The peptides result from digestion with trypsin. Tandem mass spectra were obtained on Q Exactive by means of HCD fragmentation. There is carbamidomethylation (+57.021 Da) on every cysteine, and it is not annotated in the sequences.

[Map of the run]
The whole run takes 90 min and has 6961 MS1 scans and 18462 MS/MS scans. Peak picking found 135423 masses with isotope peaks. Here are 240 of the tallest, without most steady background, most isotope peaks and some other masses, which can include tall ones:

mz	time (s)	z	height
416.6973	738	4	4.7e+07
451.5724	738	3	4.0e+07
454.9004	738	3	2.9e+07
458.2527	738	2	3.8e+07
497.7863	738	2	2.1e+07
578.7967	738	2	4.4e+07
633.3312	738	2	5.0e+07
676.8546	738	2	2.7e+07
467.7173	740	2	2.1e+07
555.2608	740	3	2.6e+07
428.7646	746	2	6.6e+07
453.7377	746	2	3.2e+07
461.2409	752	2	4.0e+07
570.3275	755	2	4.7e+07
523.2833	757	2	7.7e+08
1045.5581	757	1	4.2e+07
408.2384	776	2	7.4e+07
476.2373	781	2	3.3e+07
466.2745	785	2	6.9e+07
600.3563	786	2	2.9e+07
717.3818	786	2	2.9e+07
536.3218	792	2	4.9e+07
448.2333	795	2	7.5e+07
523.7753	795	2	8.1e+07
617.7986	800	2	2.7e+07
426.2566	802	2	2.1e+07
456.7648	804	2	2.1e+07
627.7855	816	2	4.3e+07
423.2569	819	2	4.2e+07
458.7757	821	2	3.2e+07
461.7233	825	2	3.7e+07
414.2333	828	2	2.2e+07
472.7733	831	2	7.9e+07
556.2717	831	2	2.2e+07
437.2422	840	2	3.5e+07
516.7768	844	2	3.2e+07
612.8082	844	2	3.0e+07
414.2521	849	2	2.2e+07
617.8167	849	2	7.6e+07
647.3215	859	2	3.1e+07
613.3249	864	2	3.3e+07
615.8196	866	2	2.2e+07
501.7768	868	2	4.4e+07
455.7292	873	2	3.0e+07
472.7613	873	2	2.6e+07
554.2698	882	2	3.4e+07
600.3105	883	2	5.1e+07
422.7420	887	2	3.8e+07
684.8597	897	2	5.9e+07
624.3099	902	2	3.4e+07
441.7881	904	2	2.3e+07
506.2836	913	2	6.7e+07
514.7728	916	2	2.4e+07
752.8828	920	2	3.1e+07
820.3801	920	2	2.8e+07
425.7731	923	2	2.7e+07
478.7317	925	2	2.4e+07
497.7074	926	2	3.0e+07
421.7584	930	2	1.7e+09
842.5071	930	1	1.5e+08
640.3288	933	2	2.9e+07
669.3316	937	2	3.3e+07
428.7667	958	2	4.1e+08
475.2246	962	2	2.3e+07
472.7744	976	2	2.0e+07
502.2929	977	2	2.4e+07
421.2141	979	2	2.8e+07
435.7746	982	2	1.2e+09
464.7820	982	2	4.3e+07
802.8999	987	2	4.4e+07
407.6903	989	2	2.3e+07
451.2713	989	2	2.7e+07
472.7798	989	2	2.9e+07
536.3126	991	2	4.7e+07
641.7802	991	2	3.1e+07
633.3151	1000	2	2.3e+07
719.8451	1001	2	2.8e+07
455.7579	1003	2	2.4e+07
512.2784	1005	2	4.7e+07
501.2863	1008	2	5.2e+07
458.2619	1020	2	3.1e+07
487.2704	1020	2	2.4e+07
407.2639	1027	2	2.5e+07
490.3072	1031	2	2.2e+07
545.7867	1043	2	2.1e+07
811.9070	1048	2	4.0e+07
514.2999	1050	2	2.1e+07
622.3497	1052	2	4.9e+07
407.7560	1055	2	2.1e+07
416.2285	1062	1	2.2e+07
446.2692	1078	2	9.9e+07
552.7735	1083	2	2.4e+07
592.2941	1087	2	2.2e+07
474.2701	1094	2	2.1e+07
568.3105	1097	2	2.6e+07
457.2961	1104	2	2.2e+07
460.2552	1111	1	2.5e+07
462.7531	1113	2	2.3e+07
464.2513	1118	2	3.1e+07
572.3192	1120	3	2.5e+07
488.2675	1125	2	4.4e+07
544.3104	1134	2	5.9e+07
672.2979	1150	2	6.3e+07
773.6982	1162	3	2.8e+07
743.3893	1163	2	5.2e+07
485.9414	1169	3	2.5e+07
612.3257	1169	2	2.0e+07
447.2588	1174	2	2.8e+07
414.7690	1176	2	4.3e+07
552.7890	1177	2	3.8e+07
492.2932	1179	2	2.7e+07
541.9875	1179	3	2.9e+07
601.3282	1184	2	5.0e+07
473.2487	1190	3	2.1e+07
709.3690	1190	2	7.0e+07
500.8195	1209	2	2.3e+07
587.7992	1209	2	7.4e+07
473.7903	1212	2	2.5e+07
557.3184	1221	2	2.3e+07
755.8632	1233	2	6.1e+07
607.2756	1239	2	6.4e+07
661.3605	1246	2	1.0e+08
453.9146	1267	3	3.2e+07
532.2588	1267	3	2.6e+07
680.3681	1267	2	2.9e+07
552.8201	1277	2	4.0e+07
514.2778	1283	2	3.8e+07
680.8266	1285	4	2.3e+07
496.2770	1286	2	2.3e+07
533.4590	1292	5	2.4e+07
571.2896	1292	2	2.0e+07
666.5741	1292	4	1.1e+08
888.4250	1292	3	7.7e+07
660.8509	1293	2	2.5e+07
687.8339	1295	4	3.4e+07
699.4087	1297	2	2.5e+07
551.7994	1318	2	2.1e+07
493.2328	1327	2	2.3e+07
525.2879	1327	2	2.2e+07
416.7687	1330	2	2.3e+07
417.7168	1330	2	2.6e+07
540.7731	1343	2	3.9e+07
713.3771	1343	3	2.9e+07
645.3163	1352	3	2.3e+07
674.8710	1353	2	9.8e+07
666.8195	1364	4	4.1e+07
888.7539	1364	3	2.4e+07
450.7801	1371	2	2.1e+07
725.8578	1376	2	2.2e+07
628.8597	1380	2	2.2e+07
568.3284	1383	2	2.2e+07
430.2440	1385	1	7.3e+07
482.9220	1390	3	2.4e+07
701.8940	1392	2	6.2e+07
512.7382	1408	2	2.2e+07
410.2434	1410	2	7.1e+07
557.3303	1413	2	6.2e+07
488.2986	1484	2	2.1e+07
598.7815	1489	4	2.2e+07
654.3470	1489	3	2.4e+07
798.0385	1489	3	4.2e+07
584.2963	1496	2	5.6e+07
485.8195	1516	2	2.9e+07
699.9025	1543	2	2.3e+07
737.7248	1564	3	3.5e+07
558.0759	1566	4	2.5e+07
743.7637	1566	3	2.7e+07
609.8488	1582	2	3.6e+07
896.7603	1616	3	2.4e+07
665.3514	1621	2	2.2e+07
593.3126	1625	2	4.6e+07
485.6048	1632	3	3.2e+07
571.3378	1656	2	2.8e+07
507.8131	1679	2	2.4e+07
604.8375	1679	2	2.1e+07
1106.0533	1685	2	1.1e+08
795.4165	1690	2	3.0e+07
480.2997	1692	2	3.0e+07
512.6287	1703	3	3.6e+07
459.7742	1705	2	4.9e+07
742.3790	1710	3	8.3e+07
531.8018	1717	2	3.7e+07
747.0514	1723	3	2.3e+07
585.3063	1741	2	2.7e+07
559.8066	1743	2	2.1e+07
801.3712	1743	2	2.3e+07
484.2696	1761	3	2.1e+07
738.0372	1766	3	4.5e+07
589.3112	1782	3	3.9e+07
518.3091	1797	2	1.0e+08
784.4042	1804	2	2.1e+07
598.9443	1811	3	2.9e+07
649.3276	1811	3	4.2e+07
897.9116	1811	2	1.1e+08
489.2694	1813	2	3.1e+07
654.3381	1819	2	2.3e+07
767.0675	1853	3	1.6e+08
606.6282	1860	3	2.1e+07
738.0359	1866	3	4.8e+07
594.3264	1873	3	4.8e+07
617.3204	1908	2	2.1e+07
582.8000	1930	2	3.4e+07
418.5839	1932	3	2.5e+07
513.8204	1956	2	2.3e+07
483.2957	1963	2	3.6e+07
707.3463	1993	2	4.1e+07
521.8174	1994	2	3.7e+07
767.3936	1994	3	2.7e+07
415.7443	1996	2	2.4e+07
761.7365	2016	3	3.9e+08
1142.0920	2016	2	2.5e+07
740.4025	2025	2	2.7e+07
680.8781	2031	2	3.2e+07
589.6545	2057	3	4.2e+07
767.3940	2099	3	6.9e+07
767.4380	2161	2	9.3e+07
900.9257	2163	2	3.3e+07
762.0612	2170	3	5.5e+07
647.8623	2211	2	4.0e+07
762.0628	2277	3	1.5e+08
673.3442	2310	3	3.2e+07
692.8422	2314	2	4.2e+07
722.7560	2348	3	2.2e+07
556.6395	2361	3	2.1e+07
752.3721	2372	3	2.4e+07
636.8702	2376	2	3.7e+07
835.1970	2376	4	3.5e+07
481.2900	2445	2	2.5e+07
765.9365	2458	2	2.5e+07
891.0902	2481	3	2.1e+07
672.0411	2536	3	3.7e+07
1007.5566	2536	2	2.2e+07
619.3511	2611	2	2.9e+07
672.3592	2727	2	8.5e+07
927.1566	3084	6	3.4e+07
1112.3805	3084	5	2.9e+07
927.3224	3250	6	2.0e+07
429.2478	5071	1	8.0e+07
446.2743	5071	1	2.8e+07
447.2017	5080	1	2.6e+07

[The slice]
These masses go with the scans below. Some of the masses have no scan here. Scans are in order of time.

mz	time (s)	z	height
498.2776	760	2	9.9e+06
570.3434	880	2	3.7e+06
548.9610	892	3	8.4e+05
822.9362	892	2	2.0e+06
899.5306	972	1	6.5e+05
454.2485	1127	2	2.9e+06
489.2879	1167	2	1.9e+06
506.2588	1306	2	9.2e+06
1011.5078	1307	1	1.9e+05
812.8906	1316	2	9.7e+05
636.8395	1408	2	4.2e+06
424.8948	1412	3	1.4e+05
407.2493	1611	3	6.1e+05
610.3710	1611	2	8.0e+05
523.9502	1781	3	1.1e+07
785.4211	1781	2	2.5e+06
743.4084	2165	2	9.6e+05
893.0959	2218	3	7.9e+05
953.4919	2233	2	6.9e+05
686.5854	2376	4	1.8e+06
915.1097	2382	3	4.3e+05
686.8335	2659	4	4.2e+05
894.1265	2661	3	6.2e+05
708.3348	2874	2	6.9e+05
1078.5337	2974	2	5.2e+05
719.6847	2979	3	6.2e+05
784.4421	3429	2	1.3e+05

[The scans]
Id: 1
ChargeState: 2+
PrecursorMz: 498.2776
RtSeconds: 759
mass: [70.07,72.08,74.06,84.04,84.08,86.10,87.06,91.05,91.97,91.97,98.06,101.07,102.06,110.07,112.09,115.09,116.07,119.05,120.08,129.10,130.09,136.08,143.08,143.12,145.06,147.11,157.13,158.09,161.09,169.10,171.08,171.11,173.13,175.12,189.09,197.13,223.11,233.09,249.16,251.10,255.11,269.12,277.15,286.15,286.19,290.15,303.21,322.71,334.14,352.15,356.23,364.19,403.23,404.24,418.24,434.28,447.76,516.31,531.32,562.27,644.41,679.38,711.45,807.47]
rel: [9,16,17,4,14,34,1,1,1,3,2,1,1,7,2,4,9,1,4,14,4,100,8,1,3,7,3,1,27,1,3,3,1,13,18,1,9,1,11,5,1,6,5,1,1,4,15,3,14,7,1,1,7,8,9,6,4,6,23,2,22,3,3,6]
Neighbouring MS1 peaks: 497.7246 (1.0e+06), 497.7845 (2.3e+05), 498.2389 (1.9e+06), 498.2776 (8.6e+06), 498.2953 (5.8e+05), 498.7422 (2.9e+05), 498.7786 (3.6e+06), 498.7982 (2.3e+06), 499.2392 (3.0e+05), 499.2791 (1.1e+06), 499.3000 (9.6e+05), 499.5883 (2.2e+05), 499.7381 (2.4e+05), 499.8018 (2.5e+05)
Assigned peaks: y1 +K 147.11, y2 +R 303.21, y3 +D 418.24, y4 +L 531.32, y5 +L 644.41, y5(2+) 322.71, y6 +Y 807.47, y6(2+) 404.24, y7(2+) +S 447.76, b2 +TS 189.09, b3 +Y 352.15, y1-H2O 129.10, y1-NH3 130.09, y2-NH3 286.19, b2-H2O 171.08, b3-H2O 334.14, a1 74.06, a2 161.09, internal SY-CO 223.11, internal SY-H2O 233.09, internal YL-CO 249.16, internal SY 251.10, internal YL 277.15, internal SYL 364.19, Imm-K-NH3 84.08, Imm-L/I 86.10, Imm-R-NH3 112.09, Imm-Y 136.08
Sequence: TSYLLDRK
Estimated confidence: 0.90

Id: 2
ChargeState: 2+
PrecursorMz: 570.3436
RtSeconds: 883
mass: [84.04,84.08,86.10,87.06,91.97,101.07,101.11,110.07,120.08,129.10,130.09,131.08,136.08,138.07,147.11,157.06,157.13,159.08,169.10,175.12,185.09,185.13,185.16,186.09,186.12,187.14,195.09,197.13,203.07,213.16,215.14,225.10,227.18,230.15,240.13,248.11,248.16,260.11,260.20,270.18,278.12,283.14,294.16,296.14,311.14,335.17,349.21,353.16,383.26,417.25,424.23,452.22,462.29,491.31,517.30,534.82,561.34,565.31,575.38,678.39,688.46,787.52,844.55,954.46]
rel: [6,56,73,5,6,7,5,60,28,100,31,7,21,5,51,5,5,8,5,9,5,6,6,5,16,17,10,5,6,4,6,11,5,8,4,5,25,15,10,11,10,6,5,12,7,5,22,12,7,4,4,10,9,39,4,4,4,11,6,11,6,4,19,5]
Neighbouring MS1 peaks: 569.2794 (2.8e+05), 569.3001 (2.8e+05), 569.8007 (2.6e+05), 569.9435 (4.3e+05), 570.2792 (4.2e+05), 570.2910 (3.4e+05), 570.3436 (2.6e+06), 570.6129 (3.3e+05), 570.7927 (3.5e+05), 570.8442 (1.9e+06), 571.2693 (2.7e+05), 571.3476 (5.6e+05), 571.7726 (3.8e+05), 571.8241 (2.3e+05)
Assigned peaks: y1 +K 147.11, y2 +T 248.16, y3 +T 349.21, y4 +I 462.29, y5 +L 575.38, y6 +I 688.46, y7 +V 787.52, y8 +G 844.55, y9(2+) +H 491.31, y10(2+) +S 534.82, b2 +AS 159.08, b3 +H 296.14, b4 +G 353.16, b5 +V 452.22, b6 +I 565.31, b7 +L 678.39, y1-H2O 129.10, y1-NH3 130.09, y2-H2O 230.15, b3-H2O 278.12, a2 131.08, a5 424.23, precursor-H2O(2+) 561.34, internal VI-CO 185.16, internal IT-CO 187.14, internal HG 195.09, internal IT-H2O 197.13, internal VI 213.16, internal IT 215.14, internal SH 225.10, internal IL 227.18, internal GVI 270.18, internal HGV 294.16, internal GVIL 383.26, Imm-K-NH3 84.08, Imm-L/I 86.10, Imm-K 101.11, Imm-H 110.07
Sequence: ASHGVILITTK
Estimated confidence: 0.99

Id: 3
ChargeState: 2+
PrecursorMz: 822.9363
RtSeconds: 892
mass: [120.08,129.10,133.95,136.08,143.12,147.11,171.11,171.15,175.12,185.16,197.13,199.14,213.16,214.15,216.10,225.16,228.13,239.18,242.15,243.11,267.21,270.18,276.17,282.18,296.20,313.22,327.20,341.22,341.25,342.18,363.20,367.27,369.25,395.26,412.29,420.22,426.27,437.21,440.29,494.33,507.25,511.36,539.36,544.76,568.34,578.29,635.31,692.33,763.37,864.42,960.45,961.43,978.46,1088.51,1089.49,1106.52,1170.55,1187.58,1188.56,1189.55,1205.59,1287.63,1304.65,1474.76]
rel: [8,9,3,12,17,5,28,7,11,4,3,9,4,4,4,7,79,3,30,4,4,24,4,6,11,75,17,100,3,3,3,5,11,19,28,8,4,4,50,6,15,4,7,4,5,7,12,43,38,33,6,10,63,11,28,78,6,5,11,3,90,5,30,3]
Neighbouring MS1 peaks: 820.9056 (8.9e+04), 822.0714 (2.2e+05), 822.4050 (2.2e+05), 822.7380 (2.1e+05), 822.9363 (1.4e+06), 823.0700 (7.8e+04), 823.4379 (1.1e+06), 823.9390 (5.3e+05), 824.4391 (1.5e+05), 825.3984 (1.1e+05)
Assigned peaks: y1 +R 175.12, y2 +T 276.17, y3 +S 363.20, y4 +G 420.22, y5 +S 507.25, y6 +A 578.29, y7 +G 635.31, y8 +G 692.33, y9 +A 763.37, y10 +T 864.42, y11 +N 978.46, y12 +Q 1106.52, y13 +V 1205.59, y14 +V 1304.65, y16 +GL 1474.76, b2 +VA 171.11, b3 +G 228.13, b4 +L 341.22, b5 +V 440.29, b6 +V 539.36, y11-H2O 960.45, y11-NH3 961.43, y12-H2O 1088.51, y12-NH3 1089.49, y12-H2O(2+) 544.76, y13-H2O 1187.58, y13-NH3 1188.56, y14-NH3 1287.63, a2 143.12, a4 313.22, a5 412.29, a6 511.36, internal VV-CO 171.15, internal LV-CO 185.16, internal VV 199.14, internal LV 213.16, internal NT 216.10, internal AGL 242.15, internal QN 243.11, internal GLV 270.18, internal VVQ 327.20, internal VQN 342.18, internal GLVV 369.25
Sequence: VAGLVVQNTAGGASGSTR
Estimated confidence: 0.99

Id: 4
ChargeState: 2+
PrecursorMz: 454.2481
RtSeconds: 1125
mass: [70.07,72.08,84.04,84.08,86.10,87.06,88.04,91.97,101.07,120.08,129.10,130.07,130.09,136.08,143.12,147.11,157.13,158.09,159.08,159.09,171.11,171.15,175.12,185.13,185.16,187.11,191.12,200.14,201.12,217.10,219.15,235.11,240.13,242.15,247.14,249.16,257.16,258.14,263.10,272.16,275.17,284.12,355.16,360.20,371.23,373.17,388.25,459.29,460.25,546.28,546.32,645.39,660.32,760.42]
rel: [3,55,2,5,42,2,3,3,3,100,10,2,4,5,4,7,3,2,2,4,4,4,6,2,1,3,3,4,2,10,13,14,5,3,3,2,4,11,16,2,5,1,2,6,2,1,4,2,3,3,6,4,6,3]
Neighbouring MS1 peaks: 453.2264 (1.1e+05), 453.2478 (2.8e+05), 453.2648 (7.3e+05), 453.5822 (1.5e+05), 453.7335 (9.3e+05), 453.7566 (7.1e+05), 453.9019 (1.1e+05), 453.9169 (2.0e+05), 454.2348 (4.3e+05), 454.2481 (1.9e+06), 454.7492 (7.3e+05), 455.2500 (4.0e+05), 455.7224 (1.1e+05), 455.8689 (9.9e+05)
Assigned peaks: y1 +K 147.11, y2 +Q 275.17, y3 +L 388.25, y4 +A 459.29, y5 +S 546.32, y6 +V 645.39, y7 +D 760.42, b2 +FD 263.10, y1-H2O 129.10, y1-NH3 130.09, y2-H2O 257.16, y2-NH3 258.14, y3-NH3 371.23, a2 235.11, internal AL-CO 157.13, internal SA 159.08, internal AL 185.13, internal VS 187.11, internal LQ 242.15, internal SAL 272.16, internal DVSA 373.17, Imm-V 72.08, Imm-Q-NH3 84.04, Imm-K-NH3 84.08, Imm-L/I 86.10, Imm-D 88.04, Imm-Q 101.07, Imm-F 120.08
Sequence: FDVSALQK
Estimated confidence: 0.99

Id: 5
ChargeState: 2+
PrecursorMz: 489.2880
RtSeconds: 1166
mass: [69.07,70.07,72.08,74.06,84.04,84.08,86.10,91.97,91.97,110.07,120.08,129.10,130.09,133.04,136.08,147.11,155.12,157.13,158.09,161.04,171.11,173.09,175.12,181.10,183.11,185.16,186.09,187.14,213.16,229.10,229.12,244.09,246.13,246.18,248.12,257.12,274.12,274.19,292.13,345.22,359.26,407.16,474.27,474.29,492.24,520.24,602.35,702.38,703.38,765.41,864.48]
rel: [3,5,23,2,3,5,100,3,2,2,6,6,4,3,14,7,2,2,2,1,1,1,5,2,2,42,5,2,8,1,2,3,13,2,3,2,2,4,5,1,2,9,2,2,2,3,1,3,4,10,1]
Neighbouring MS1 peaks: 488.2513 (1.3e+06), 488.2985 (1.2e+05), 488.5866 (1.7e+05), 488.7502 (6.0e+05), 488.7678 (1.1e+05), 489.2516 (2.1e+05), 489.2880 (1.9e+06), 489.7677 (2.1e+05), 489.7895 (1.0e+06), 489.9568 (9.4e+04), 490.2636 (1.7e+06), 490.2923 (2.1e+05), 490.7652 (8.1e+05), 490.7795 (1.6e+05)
Assigned peaks: y1 +K 147.11, y2 +V 246.18, y3 +L 359.26, y6 +EYN 765.41, y7 +V 864.48, b2 +LV 213.16, y1-H2O 129.10, y1-NH3 130.09, a2 185.16, internal VE 229.12, internal EYN 407.16, internal EYNL 520.24, Imm-V 72.08, Imm-E-H2O 84.04, Imm-K-NH3 84.08, Imm-L/I 86.10, Imm-Y 136.08
Sequence: LVEYNLVK
Estimated confidence: 0.60
Other contenders: anything else, 0.40

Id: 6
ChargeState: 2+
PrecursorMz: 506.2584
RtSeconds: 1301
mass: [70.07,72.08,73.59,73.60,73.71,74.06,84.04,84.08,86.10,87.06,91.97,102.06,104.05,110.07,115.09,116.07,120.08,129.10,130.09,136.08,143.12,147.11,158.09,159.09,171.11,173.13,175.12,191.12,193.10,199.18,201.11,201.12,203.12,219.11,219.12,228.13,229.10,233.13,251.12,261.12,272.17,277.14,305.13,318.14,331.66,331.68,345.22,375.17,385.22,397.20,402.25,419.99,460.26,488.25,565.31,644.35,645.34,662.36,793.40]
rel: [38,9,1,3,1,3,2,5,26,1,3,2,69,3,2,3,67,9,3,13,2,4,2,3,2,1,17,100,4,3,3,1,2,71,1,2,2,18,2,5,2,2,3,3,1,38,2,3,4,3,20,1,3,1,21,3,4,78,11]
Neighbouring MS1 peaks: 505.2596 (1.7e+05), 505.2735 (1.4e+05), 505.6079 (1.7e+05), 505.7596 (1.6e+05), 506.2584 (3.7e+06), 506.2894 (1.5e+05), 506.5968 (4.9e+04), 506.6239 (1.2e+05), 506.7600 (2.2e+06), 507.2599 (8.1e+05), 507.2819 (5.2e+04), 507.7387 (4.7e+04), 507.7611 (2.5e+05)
Assigned peaks: y1 +R 175.12, y3 +GI 345.22, y4 +G 402.25, y5 +Y 565.31, y6 +P 662.36, y6(2+) 331.68, y7 +M 793.40, y7(2+) 397.20, b2 +AF 219.11, y1-NH3 158.09, y4-NH3 385.22, y6-NH3 645.34, a2 191.12, internal GI-CO 143.12, internal GI 171.11, internal MP-CO 201.11, internal GGI 228.13, internal MP 229.10, internal PY-CO 233.13, internal PY 261.12, internal PYG 318.14, internal PYGG 375.17, internal PYGGI 488.25, Imm-P 70.07, Imm-L/I 86.10, Imm-M 104.05, Imm-F 120.08, Imm-Y 136.08
Sequence: AFMPYGGIR
Estimated confidence: 0.99

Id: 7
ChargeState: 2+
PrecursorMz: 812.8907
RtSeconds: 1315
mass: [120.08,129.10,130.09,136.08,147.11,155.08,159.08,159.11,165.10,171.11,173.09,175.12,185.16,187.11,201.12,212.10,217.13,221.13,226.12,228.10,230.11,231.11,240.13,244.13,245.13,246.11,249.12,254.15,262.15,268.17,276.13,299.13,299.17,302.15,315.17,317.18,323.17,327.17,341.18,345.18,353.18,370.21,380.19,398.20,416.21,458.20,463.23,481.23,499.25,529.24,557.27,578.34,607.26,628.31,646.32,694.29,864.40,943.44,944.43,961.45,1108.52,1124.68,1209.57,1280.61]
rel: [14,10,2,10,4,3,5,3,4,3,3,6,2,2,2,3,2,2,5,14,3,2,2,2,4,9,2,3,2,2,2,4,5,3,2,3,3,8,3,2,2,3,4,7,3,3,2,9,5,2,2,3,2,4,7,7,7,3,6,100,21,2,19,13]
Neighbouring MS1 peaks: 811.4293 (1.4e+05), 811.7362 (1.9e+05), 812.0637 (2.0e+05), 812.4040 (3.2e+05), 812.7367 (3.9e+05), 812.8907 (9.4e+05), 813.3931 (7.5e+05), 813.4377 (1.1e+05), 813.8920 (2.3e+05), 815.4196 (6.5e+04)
Assigned peaks: y1 +R 175.12, y2 +S 262.15, y5 +NAC 607.26, y6 +S 694.29, y8 +GL 864.40, y9 +P 961.45, y9(2+) 481.23, y10 +F 1108.52, y11 +T 1209.57, y12 +A 1280.61, b2 +TG 159.08, b3 +S 246.11, b4 +V 345.18, b5 +A 416.21, y9-H2O 943.44, y9-NH3 944.43, b3-H2O 228.10, b4-H2O 327.17, b5-H2O 398.20, b6-H2O 499.25, b7-H2O 646.32, a4 317.18, internal PG 155.08, internal SV-CO 159.11, internal VA 171.11, internal AT 173.09, internal SV 187.11, internal LS 201.12, internal FP-CO 217.13, internal TF-CO 221.13, internal GSV-H2O 226.12, internal TF-H2O 231.11, internal GSV 244.13, internal FP 245.13, internal TF 249.12, internal PGL 268.17, internal FPG 302.15, internal LSN 315.17, Imm-F 120.08
Sequence: TGSVATFPGLSNACSR
Estimated confidence: 0.99

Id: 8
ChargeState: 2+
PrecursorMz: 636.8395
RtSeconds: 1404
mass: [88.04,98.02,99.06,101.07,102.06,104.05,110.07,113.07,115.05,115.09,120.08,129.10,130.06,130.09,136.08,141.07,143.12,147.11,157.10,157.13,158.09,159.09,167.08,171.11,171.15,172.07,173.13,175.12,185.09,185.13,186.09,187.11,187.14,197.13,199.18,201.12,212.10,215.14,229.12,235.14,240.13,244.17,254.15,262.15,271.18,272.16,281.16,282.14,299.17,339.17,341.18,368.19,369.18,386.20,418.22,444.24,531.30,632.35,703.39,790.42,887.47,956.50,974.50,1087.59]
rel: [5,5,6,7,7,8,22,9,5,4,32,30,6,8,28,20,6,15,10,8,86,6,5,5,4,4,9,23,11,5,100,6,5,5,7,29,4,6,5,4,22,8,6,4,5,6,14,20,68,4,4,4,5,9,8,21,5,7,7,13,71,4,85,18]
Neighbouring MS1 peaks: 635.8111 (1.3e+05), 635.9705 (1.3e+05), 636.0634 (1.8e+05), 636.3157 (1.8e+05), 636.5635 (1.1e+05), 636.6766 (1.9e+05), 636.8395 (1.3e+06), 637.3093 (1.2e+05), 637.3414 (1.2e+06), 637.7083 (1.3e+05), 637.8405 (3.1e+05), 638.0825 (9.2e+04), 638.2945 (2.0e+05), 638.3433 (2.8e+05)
Assigned peaks: y1 +R 175.12, y3 +GW 418.22, y4 +L 531.30, y5 +T 632.35, y6 +A 703.39, y7 +S 790.42, y8 +P 887.47, y8(2+) 444.24, y9 +S 974.50, y10 +I 1087.59, b2 +NA 186.09, b3 +I 299.17, b4 +S 386.20, y9-H2O 956.50, b3-H2O 281.16, b3-NH3 282.14, b4-H2O 368.19, b4-NH3 369.18, a2 158.09, a3 271.18, internal LG-CO 143.12, internal SP-CO 157.10, internal AI-CO 157.13, internal SP-H2O 167.08, internal LG 171.11, internal IS-CO 173.13, internal SP 185.09, internal AI 185.13, internal TL-CO 187.14, internal TL-H2O 197.13, internal IS 201.12, internal TL 215.14, internal AIS-H2O 254.15, internal AIS 272.16, Imm-W 159.09
Sequence: NAISPSATLGWR
Estimated confidence: 0.99

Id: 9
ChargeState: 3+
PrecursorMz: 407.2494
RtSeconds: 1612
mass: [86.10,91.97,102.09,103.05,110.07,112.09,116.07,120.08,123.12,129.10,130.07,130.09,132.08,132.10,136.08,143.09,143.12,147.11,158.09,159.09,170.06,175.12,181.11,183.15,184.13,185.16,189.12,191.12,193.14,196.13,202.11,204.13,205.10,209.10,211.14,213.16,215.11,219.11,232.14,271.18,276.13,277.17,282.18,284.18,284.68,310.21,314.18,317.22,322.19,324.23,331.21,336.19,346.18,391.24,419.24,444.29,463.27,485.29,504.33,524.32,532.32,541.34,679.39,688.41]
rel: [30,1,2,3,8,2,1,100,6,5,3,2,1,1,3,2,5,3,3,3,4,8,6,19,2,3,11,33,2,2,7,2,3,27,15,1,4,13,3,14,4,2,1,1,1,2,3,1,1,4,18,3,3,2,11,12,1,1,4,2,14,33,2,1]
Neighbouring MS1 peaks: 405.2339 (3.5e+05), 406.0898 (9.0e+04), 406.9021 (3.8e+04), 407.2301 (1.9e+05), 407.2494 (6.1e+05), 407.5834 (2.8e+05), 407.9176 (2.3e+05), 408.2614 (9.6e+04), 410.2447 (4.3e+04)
Assigned peaks: y1 +R 175.12, y2 +G 232.14, y3 +V 331.21, y4 +I 444.29, y5 +P 541.34, y5(2+) 271.18, y6 +F 688.41, b2 +HA 209.10, b4 +PI 419.24, b5 +L 532.32, b6 +F 679.39, y1-NH3 158.09, y2-NH3 215.11, y3-NH3 314.18, y5-NH3 524.32, a2 181.11, a4 391.24, a5 504.33, internal PI-CO 183.15, internal IV-CO 185.16, internal PI 211.14, internal IV 213.16, internal API 282.18, internal PIV 310.21, internal PIL 324.23, Imm-L/I 86.10, Imm-H 110.07, Imm-R-NH3 112.09, Imm-F 120.08
Sequence: HAPILFPIVGR
Estimated confidence: 0.99

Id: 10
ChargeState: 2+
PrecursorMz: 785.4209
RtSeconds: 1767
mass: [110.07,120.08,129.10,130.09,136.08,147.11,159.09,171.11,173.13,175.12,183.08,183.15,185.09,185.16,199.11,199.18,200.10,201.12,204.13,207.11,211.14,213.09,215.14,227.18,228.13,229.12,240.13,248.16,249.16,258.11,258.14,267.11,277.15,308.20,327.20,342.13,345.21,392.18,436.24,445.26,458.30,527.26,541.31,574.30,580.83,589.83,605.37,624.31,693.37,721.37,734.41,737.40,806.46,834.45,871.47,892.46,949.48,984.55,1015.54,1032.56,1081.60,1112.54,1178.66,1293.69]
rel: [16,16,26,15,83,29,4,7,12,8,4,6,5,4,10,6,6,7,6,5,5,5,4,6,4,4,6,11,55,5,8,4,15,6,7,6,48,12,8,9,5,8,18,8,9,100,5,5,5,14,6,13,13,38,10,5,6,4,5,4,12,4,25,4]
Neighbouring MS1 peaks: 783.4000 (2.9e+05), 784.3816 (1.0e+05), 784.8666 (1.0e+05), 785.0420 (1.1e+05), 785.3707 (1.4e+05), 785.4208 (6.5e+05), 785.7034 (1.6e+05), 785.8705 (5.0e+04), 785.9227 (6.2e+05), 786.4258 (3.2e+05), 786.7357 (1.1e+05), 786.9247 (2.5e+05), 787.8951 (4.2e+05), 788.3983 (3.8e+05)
Assigned peaks: y1 +K 147.11, y2 +T 248.16, y3 +P 345.21, y4 +L 458.30, y5 +F 605.37, y6 +E 734.41, y7 +H 871.47, y7(2+) 436.24, y8 +L 984.55, y9 +P 1081.60, y9(2+) 541.31, y10 +P 1178.66, y10(2+) 589.83, y11 +D 1293.69, b2 +YL 277.15, b3 +D 392.18, b9 1112.54, y1-H2O 129.10, y1-NH3 130.09, y3-H2O 327.20, y10-H2O(2+) 580.83, a2 249.16, internal PT-CO 171.11, internal PL-CO 183.15, internal DP-CO 185.09, internal PT 199.11, internal LD-CO 201.12, internal PL 211.14, internal DP 213.09, internal LD 229.12, internal HE 267.11, internal PPL 308.20, internal PPLH 445.26, internal LHEF 527.26, internal PPLHE 574.30, internal PLHEF 624.31, internal PPLHEF 721.37, internal PLHEFL 737.40, Imm-H 110.07, Imm-F 120.08, Imm-Y 136.08
Sequence: YLDPPLHEFLPTK
Estimated confidence: 0.99

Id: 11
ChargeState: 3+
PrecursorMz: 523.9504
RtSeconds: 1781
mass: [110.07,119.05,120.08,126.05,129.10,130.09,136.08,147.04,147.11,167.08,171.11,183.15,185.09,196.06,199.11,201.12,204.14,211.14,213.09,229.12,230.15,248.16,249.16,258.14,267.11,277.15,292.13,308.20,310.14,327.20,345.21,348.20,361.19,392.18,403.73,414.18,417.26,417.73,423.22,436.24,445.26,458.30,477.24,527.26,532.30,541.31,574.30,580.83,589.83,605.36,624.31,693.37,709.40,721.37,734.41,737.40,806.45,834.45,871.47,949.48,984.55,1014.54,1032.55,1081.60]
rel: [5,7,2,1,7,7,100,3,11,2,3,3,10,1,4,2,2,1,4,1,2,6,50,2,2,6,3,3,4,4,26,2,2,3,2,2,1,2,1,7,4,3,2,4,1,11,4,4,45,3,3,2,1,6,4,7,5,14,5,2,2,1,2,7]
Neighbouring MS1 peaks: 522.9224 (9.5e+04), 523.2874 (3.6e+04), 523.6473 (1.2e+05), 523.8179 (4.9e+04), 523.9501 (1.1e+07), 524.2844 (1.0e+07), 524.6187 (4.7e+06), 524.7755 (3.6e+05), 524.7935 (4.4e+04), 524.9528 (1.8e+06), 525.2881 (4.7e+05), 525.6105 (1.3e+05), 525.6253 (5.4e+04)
The same neutral mass as scan 10, in a different charge state and at about the same time. Shared peaks include that scan's y5, y6, y7, y7(2+), y8, y9, y9(2+) and y10(2+).
Assigned peaks: y1 +K 147.11, y2 +T 248.16, y3 +P 345.21, y4 +L 458.30, y5 +F 605.36, y6 +E 734.41, y7 +H 871.47, y7(2+) 436.24, y8 +L 984.55, y9 +P 1081.60, y9(2+) 541.31, y10(2+) +P 589.83, b2 +YL 277.15, b3 +D 392.18, y1-H2O 129.10, y1-NH3 130.09, y2-H2O 230.15, y3-H2O 327.20, y9-H2O(2+) 532.30, y10-H2O(2+) 580.83, a2 249.16, internal PT-CO 171.11, internal PL-CO 183.15, internal DP-CO 185.09, internal PT 199.11, internal LD-CO 201.12, internal PL 211.14, internal DP 213.09, internal LD 229.12, internal HE 267.11, internal PPL 308.20, internal DPP 310.14, internal PLH 348.20, internal HEF 414.18, internal LDPP 423.22, internal PPLH 445.26, internal PLHE 477.24, internal LHEF 527.26, internal PPLHE 574.30, internal PLHEF 624.31, internal PPLHEF 721.37, internal PLHEFL 737.40, Imm-H 110.07, Imm-F 120.08, Imm-Y 136.08
Sequence: YLDPPLHEFLPTK
Estimated confidence: 0.99

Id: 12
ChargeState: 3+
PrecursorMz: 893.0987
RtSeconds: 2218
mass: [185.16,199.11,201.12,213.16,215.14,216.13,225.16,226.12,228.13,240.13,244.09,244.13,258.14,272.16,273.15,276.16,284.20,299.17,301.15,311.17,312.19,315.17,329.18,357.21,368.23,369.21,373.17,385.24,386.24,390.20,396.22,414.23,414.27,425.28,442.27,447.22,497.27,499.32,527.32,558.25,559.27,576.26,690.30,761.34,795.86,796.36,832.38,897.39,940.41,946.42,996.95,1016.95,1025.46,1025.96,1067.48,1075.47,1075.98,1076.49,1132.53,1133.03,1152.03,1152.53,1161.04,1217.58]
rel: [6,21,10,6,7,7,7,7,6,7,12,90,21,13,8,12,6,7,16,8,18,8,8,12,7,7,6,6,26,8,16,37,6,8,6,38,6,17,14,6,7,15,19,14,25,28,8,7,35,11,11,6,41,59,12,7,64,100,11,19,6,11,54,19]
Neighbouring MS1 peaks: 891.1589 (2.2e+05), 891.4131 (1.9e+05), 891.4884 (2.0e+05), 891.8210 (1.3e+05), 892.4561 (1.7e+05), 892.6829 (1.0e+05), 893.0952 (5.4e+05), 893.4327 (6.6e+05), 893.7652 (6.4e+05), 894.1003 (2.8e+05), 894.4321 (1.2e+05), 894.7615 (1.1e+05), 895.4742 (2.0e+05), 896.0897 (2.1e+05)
Assigned peaks: y2 +EK 276.16, y3 +N 390.20, y4 +G 447.22, y5 +E 576.26, y6 +N 690.30, y7 +A 761.34, y8 +A 832.38, y9 +N 946.42, y10 +E 1075.47, y14(2+) 795.86, y17(2+) +SSD 940.41, y18(2+) +I 996.95, y19(2+) +G 1025.46, y20(2+) +T 1075.98, y21(2+) +I 1132.53, y22(2+) +G 1161.04, y23(2+) +L 1217.58, b3 +SGV 244.13, b4 +L 357.21, b5 +G 414.23, b6 +I 527.32, y2-H2O 258.14, y3-NH3 373.17, y5-H2O 558.25, y19-NH3(2+) 1016.95, y20-NH3(2+) 1067.48, y22-H2O(2+) 1152.03, y22-NH3(2+) 1152.53, b3-H2O 226.12, b5-H2O 396.22, a3 216.13, a5 386.24, a6 499.32, internal VL-CO 185.16, internal IS 201.12, internal VL 213.16, internal IT 215.14, internal EN 244.09, internal GIT 272.16, internal LGI 284.20, internal GITG 329.18, internal LGIT 385.24, y14(2+)+i 796.36, y19(2+)+i 1025.96, y20(2+)+i 1076.49, y21(2+)+i 1133.03
Sequence: SGVLGITGISSDMRDIENAANEGNEK
Estimated confidence: 0.99

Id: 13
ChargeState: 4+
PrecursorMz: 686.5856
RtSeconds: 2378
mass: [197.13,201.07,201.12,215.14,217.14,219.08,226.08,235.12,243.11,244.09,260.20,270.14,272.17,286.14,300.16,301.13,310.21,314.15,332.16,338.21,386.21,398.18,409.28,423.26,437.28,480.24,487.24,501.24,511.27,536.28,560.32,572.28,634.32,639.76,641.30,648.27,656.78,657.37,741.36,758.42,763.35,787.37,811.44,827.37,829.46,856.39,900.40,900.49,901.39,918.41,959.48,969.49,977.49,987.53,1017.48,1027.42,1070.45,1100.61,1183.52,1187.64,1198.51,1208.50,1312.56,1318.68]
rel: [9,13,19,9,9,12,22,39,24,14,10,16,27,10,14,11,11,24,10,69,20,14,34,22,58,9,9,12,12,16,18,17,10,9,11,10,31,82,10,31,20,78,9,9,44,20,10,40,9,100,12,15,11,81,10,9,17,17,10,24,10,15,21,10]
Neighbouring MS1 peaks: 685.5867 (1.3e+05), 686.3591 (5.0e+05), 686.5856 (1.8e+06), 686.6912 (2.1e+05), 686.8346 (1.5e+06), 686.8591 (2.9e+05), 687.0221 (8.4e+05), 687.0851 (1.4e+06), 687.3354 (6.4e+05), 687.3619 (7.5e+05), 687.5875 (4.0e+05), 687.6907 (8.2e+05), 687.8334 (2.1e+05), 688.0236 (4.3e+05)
Assigned peaks: y2 +LK 260.20, y3 +Y 423.26, y4 +H 560.32, y5 +P 657.37, y6 +T 758.42, y7 +A 829.46, y8 +A 900.49, y9 +S 987.53, y10 +L 1100.61, y11 +S 1187.64, y12 +M 1318.68, b3 +NGA 243.11, b10 1027.42, b12 +VG 1183.52, b13 +E 1312.56, b13(2+) 656.78, y7-H2O 811.44, b3-NH3 226.08, b13-NH3(2+) 648.27, internal ATP 270.14, internal VGE 286.14, internal EAV 300.16, internal IMS-H2O 314.15, internal IMS 332.16, internal PHY 398.18, internal PHYL 511.27
Sequence: NGANEGFHEAVGEIMSLSAATPHYLK
Estimated confidence: 0.99
Likely interfering peptide: RMAQFELTLLDWAEAHK [z=3] - b4 487.24, b5 634.32, y6 741.36, b6 763.35, y7 856.39, b8 977.49

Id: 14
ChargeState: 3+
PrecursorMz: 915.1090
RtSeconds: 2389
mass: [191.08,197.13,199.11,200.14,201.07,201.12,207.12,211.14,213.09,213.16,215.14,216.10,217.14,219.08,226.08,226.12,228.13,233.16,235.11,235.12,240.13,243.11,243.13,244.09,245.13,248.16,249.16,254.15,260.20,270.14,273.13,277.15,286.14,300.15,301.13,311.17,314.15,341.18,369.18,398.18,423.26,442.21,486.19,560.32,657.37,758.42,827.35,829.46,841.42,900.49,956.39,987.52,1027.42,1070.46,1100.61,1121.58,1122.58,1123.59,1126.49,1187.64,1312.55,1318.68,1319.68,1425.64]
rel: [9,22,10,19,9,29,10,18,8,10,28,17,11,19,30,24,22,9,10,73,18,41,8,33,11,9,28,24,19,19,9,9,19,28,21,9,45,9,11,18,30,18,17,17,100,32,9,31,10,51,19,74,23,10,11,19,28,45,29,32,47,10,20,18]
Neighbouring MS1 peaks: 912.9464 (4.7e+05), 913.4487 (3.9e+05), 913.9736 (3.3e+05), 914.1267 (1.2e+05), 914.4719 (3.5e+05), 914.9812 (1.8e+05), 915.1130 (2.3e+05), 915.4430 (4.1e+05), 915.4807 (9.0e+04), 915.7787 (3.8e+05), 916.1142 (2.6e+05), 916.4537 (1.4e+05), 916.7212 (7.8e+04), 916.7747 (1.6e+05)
Same neutral mass as scan 13, at another charge and at about the same time. The peaks in common include that scan's y5, y6, y7, y8, y9, y10, y11 and y12.
Assigned peaks: y2 +LK 260.20, y3 +Y 423.26, y4 +H 560.32, y5 +P 657.37, y6 +T 758.42, y7 +A 829.46, y8 +A 900.49, y9 +S 987.52, y10 +L 1100.61, y11 +S 1187.64, y12 +M 1318.68, b3 +NGA 243.11, b5 +NE 486.19, b8 +GFH 827.35, b9 +E 956.39, b10 +A 1027.42, b11 +V 1126.49, b13 +GE 1312.55, b14 +I 1425.64, b3-NH3 226.08, internal MS-CO 191.08, internal TP 199.11, internal MS-H2O 201.07, internal SL 201.12, internal PH-CO 207.12, internal EI-CO 215.14, internal NE-CO 216.10, internal IM-CO 217.14, internal MS 219.08, internal AVG 228.13, internal PH 235.12, internal EI 243.13, internal NE 244.09, internal IM 245.13, internal YL-CO 249.16, internal ATP 270.14, internal HY-CO 273.13, internal YL 277.15, internal VGE 286.14, internal EAV 300.15, internal HY 301.13, internal AATP 341.18, internal PHY 398.18
Sequence: NGANEGFHEAVGEIMSLSAATPHYLK
Estimated confidence: 0.99

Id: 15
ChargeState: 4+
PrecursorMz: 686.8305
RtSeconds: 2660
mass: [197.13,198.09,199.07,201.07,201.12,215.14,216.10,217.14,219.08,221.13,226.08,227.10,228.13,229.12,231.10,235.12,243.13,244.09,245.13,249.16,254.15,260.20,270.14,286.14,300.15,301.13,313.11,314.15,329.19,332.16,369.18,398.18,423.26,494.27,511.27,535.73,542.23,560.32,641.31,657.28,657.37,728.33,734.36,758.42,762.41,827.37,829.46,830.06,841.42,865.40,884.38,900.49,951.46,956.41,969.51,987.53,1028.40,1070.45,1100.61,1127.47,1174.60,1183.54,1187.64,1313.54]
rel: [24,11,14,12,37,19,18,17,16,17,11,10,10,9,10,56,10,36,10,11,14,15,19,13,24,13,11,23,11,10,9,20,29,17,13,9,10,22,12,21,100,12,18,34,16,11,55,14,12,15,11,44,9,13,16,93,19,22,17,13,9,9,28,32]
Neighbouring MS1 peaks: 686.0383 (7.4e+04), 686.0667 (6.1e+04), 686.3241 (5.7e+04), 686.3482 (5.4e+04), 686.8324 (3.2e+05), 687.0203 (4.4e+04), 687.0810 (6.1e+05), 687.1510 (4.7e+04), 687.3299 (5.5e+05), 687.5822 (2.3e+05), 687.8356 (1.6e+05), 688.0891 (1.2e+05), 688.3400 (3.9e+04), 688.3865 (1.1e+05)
Against scan 13, this peptide measures about 0.98 Da heavier. Shared peaks include scan 13's y4, y5, y6, y7, y8, y9, y10 and y11. Moved by the same mass, divided by the ion's charge: scan 13's b3 to 244.09, b10 to 1028.40, b13 to 1313.54, b13(2+) to 657.28.
Assigned peaks: y2 +LK 260.20, y3 +Y 423.26, y4 +H 560.32, y5 +P 657.37, y5(2+) 329.19, y6 +T 758.42, y7 +A 829.46, y8 +A 900.49, y9 +S 987.53, y9(2+) 494.27, y10 +L 1100.61, y11 +S 1187.64, b3 +N[Deamidated]GA 244.09, b10 1028.40, b11 +V 1127.47, b13 +GE 1313.54, b13(2+) 657.28, y9-H2O 969.51, b3-H2O 226.08, a3 216.10, internal MS-H2O 201.07, internal SL 201.12, internal EI-CO 215.14, internal IM-CO 217.14, internal MS 219.08, internal AVG 228.13, internal PH 235.12, internal EI 243.13, internal IM 245.13, internal ATP 270.14, internal VGE 286.14, internal EAV 300.15, internal HY 301.13, internal IMS-H2O 314.15, internal IMS 332.16, internal PHY 398.18, internal PHYL 511.27
Sequence: N[Deamidated]GANEGFHEAVGEIMSLSAATPHYLK
Estimated confidence: 0.95

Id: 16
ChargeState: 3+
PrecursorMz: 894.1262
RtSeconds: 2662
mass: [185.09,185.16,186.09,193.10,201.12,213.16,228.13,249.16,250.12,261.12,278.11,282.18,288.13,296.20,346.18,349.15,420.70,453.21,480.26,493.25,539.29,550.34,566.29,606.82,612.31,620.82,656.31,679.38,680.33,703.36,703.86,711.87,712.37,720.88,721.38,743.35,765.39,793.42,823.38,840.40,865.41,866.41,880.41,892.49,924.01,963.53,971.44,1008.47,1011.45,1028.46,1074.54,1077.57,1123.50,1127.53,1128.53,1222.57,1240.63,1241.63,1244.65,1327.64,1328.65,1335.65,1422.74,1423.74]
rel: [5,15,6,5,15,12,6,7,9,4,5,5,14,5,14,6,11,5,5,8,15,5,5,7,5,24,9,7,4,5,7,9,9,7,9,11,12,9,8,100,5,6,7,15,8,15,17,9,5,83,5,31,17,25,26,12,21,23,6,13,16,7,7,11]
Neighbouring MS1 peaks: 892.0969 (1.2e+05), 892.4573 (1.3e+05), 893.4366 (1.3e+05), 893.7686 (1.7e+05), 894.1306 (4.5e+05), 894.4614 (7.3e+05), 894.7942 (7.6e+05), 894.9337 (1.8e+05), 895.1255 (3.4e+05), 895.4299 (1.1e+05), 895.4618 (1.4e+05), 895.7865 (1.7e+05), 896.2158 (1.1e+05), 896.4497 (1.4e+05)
Assigned peaks: y4 493.25, y5 +Y 656.31, y6 +S 743.35, y7 +P 840.40, y7(2+) 420.70, y8 +M 971.44, y9 +G 1028.46, y10 +V 1127.53, y12 +SL 1327.64, b2 +IV 213.16, b5 +SLH 550.34, b6 +E 679.38, b7 +N 793.42, b8 +V 892.49, b9 +A 963.53, b10 +N 1077.57, b10(2+) 539.29, b11 +Y 1240.63, b11(2+) 620.82, b13(2+) +IS 720.88, y7-NH3 823.38, b3-H2O 282.18, b11-NH3(2+) 612.31, b13-H2O 1422.74, b13-H2O(2+) 711.87, a2 185.16, internal PS 185.09, internal AN 186.09, internal SL 201.12, internal NY-CO 250.12, internal NY 278.11, internal ANY 349.15, b13-H2O(2+)+i 712.37, b13(2+)+i 721.38, y10+i 1128.53, b11+i 1241.63, y12+i 1328.65, b13-H2O+i 1423.74
Sequence: IVSLHENVANYISLVGMPSYGNFR
Estimated confidence: 0.99

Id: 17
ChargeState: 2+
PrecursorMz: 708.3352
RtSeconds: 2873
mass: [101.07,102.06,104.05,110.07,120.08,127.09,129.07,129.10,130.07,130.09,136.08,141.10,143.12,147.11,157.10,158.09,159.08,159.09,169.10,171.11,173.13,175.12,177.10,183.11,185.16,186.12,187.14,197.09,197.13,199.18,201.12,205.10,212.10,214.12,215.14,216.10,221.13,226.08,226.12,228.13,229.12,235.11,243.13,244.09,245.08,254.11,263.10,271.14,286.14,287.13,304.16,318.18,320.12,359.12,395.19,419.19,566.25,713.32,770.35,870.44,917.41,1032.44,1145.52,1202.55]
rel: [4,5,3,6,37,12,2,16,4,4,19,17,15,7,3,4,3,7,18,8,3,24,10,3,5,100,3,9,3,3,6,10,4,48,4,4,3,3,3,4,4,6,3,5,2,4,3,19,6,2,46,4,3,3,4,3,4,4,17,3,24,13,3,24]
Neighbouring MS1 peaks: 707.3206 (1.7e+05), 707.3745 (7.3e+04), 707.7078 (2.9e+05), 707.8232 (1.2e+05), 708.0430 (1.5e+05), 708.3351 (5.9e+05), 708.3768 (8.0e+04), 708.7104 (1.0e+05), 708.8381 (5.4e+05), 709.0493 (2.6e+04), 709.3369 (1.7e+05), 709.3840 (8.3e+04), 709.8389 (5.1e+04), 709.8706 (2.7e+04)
Assigned peaks: y1 +R 175.12, y2 +E 304.16, y3 +D 419.19, y4 +F 566.25, y5 +F 713.32, y6 +G 770.35, y7 +F 917.41, y8 +D 1032.44, y9 +L 1145.52, y10 +G 1202.55, b2 +NV 214.12, b3 +G 271.14, y1-NH3 158.09, y2-NH3 287.13, b2-NH3 197.09, b3-NH3 254.11, a2 186.12, internal VG-CO 129.10, internal GL-CO 143.12, internal VG 157.10, internal GL 171.11, internal FG-CO 177.10, internal LD-CO 201.12, internal FG 205.10, internal LD 229.12, internal DF-CO 235.11, internal DE 245.08, internal DF 263.10, internal GLD 286.14, internal DFG 320.12, Imm-E 102.06, Imm-F 120.08
Sequence: NVGLDFGFFDER
Estimated confidence: 0.99

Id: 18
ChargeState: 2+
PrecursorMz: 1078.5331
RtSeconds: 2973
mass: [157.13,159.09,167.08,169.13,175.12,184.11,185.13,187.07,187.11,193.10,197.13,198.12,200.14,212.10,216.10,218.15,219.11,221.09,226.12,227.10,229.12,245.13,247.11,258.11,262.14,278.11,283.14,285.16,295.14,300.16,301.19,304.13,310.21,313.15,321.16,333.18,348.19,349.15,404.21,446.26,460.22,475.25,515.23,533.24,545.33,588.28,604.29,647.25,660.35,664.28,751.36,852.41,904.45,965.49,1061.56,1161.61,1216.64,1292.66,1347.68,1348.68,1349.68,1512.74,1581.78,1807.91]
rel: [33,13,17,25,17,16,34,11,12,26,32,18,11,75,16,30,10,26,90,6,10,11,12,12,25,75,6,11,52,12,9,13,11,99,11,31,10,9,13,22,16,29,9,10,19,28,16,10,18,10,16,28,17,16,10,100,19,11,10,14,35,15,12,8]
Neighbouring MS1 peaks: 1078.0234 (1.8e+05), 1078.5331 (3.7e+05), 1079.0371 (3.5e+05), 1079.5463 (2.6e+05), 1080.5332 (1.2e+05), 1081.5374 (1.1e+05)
Assigned peaks: y2 +AK 218.15, y4 +GE 404.21, y5 +A 475.25, y6 +E 604.29, y7 +F 751.36, y8 +T 852.41, y9 +I 965.49, y11 +PV 1161.61, y12 +M 1292.66, y13 +G 1349.68, y14 +Y 1512.74, b2 +AL 185.13, y2-H2O 200.14, a2 157.13, internal EAG 258.11, internal PNT-H2O 295.14, internal PVI 310.21, internal PNT 313.15, internal FPNT 460.22, internal PNTYG 533.24, internal PNTYGM 664.28
Sequence: ALFPNTYGMPVITFEAGEAK
Estimated confidence: 0.90

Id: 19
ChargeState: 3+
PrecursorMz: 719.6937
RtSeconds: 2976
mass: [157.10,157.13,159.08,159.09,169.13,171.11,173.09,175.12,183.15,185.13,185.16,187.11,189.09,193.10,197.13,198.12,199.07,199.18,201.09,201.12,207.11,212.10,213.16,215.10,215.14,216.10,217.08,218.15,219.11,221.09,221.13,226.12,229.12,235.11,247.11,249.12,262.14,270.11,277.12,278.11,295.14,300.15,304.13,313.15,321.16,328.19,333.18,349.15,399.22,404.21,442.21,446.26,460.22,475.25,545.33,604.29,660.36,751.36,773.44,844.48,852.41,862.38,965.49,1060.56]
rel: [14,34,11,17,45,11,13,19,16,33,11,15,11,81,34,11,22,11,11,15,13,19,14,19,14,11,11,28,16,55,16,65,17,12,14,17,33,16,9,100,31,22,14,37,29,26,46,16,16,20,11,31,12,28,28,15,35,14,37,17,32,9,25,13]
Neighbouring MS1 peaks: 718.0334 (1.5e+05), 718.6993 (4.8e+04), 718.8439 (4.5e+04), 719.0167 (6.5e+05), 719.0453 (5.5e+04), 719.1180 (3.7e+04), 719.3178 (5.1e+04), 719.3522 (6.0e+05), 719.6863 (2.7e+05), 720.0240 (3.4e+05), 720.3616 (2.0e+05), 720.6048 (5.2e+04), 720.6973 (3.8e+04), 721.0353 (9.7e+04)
Against scan 18, this peptide measures about 1.01 Da heavier. Shared peaks include scan 18's b2, y2, y4, y5, y6, y7, y8 and y9.
Assigned peaks: y2 +AK 218.15, y4 +GE 404.21, y5 +A 475.25, y6 +E 604.29, y7 +F 751.36, y8 +T 852.41, y9 +I 965.49, b2 +AL 185.13, y2-NH3 201.12, a2 157.13
Sequence: ALFPN[Deamidated]TYGMPVITFEAGEAK
Estimated confidence: 0.60
Other contenders: ALFPNTYGMPVITFEAGEAK with an M+1 precursor, 0.30

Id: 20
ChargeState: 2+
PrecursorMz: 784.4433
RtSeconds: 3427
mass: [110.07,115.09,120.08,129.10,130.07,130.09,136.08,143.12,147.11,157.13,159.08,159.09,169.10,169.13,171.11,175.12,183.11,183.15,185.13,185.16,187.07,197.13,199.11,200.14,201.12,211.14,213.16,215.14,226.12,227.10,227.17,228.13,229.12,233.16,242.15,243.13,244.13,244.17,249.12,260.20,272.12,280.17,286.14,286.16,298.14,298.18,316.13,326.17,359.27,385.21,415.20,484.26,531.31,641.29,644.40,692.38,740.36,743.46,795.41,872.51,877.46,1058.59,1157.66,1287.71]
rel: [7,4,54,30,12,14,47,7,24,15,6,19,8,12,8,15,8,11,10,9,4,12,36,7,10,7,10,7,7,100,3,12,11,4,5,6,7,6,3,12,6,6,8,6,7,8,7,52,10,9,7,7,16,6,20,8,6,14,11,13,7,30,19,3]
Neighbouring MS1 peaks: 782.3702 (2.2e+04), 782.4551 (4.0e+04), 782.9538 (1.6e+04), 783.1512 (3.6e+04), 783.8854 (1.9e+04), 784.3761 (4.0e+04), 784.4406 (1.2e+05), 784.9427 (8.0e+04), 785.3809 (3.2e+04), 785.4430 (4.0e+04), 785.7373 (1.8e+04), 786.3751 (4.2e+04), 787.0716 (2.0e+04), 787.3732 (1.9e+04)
Assigned peaks: none
Sequence: none found

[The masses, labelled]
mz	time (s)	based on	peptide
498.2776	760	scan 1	TSYLLDRK
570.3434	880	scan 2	ASHGVILITTK
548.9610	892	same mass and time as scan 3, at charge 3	VAGLVVQNTAGGASGSTR
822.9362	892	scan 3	VAGLVVQNTAGGASGSTR
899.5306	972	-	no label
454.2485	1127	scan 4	FDVSALQK
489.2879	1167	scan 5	LVEYNLVK (uncertain)
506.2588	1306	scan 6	AFMPYGGIR
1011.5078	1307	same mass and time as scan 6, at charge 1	AFMPYGGIR
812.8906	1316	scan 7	TGSVATFPGLSNACSR
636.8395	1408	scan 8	NAISPSATLGWR
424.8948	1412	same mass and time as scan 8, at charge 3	NAISPSATLGWR
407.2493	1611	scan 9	HAPILFPIVGR
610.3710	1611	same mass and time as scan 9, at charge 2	HAPILFPIVGR
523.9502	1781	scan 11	YLDPPLHEFLPTK
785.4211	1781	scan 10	YLDPPLHEFLPTK
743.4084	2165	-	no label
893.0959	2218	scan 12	SGVLGITGISSDMRDIENAANEGNEK
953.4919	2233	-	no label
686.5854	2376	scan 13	NGANEGFHEAVGEIMSLSAATPHYLK
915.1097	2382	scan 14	NGANEGFHEAVGEIMSLSAATPHYLK
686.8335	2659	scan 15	N[Deamidated]GANEGFHEAVGEIMSLSAATPHYLK
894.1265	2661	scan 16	IVSLHENVANYISLVGMPSYGNFR
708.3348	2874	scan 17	NVGLDFGFFDER
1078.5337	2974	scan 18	ALFPNTYGMPVITFEAGEAK
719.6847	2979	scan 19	ALFPN[Deamidated]TYGMPVITFEAGEAK (uncertain)
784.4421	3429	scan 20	no label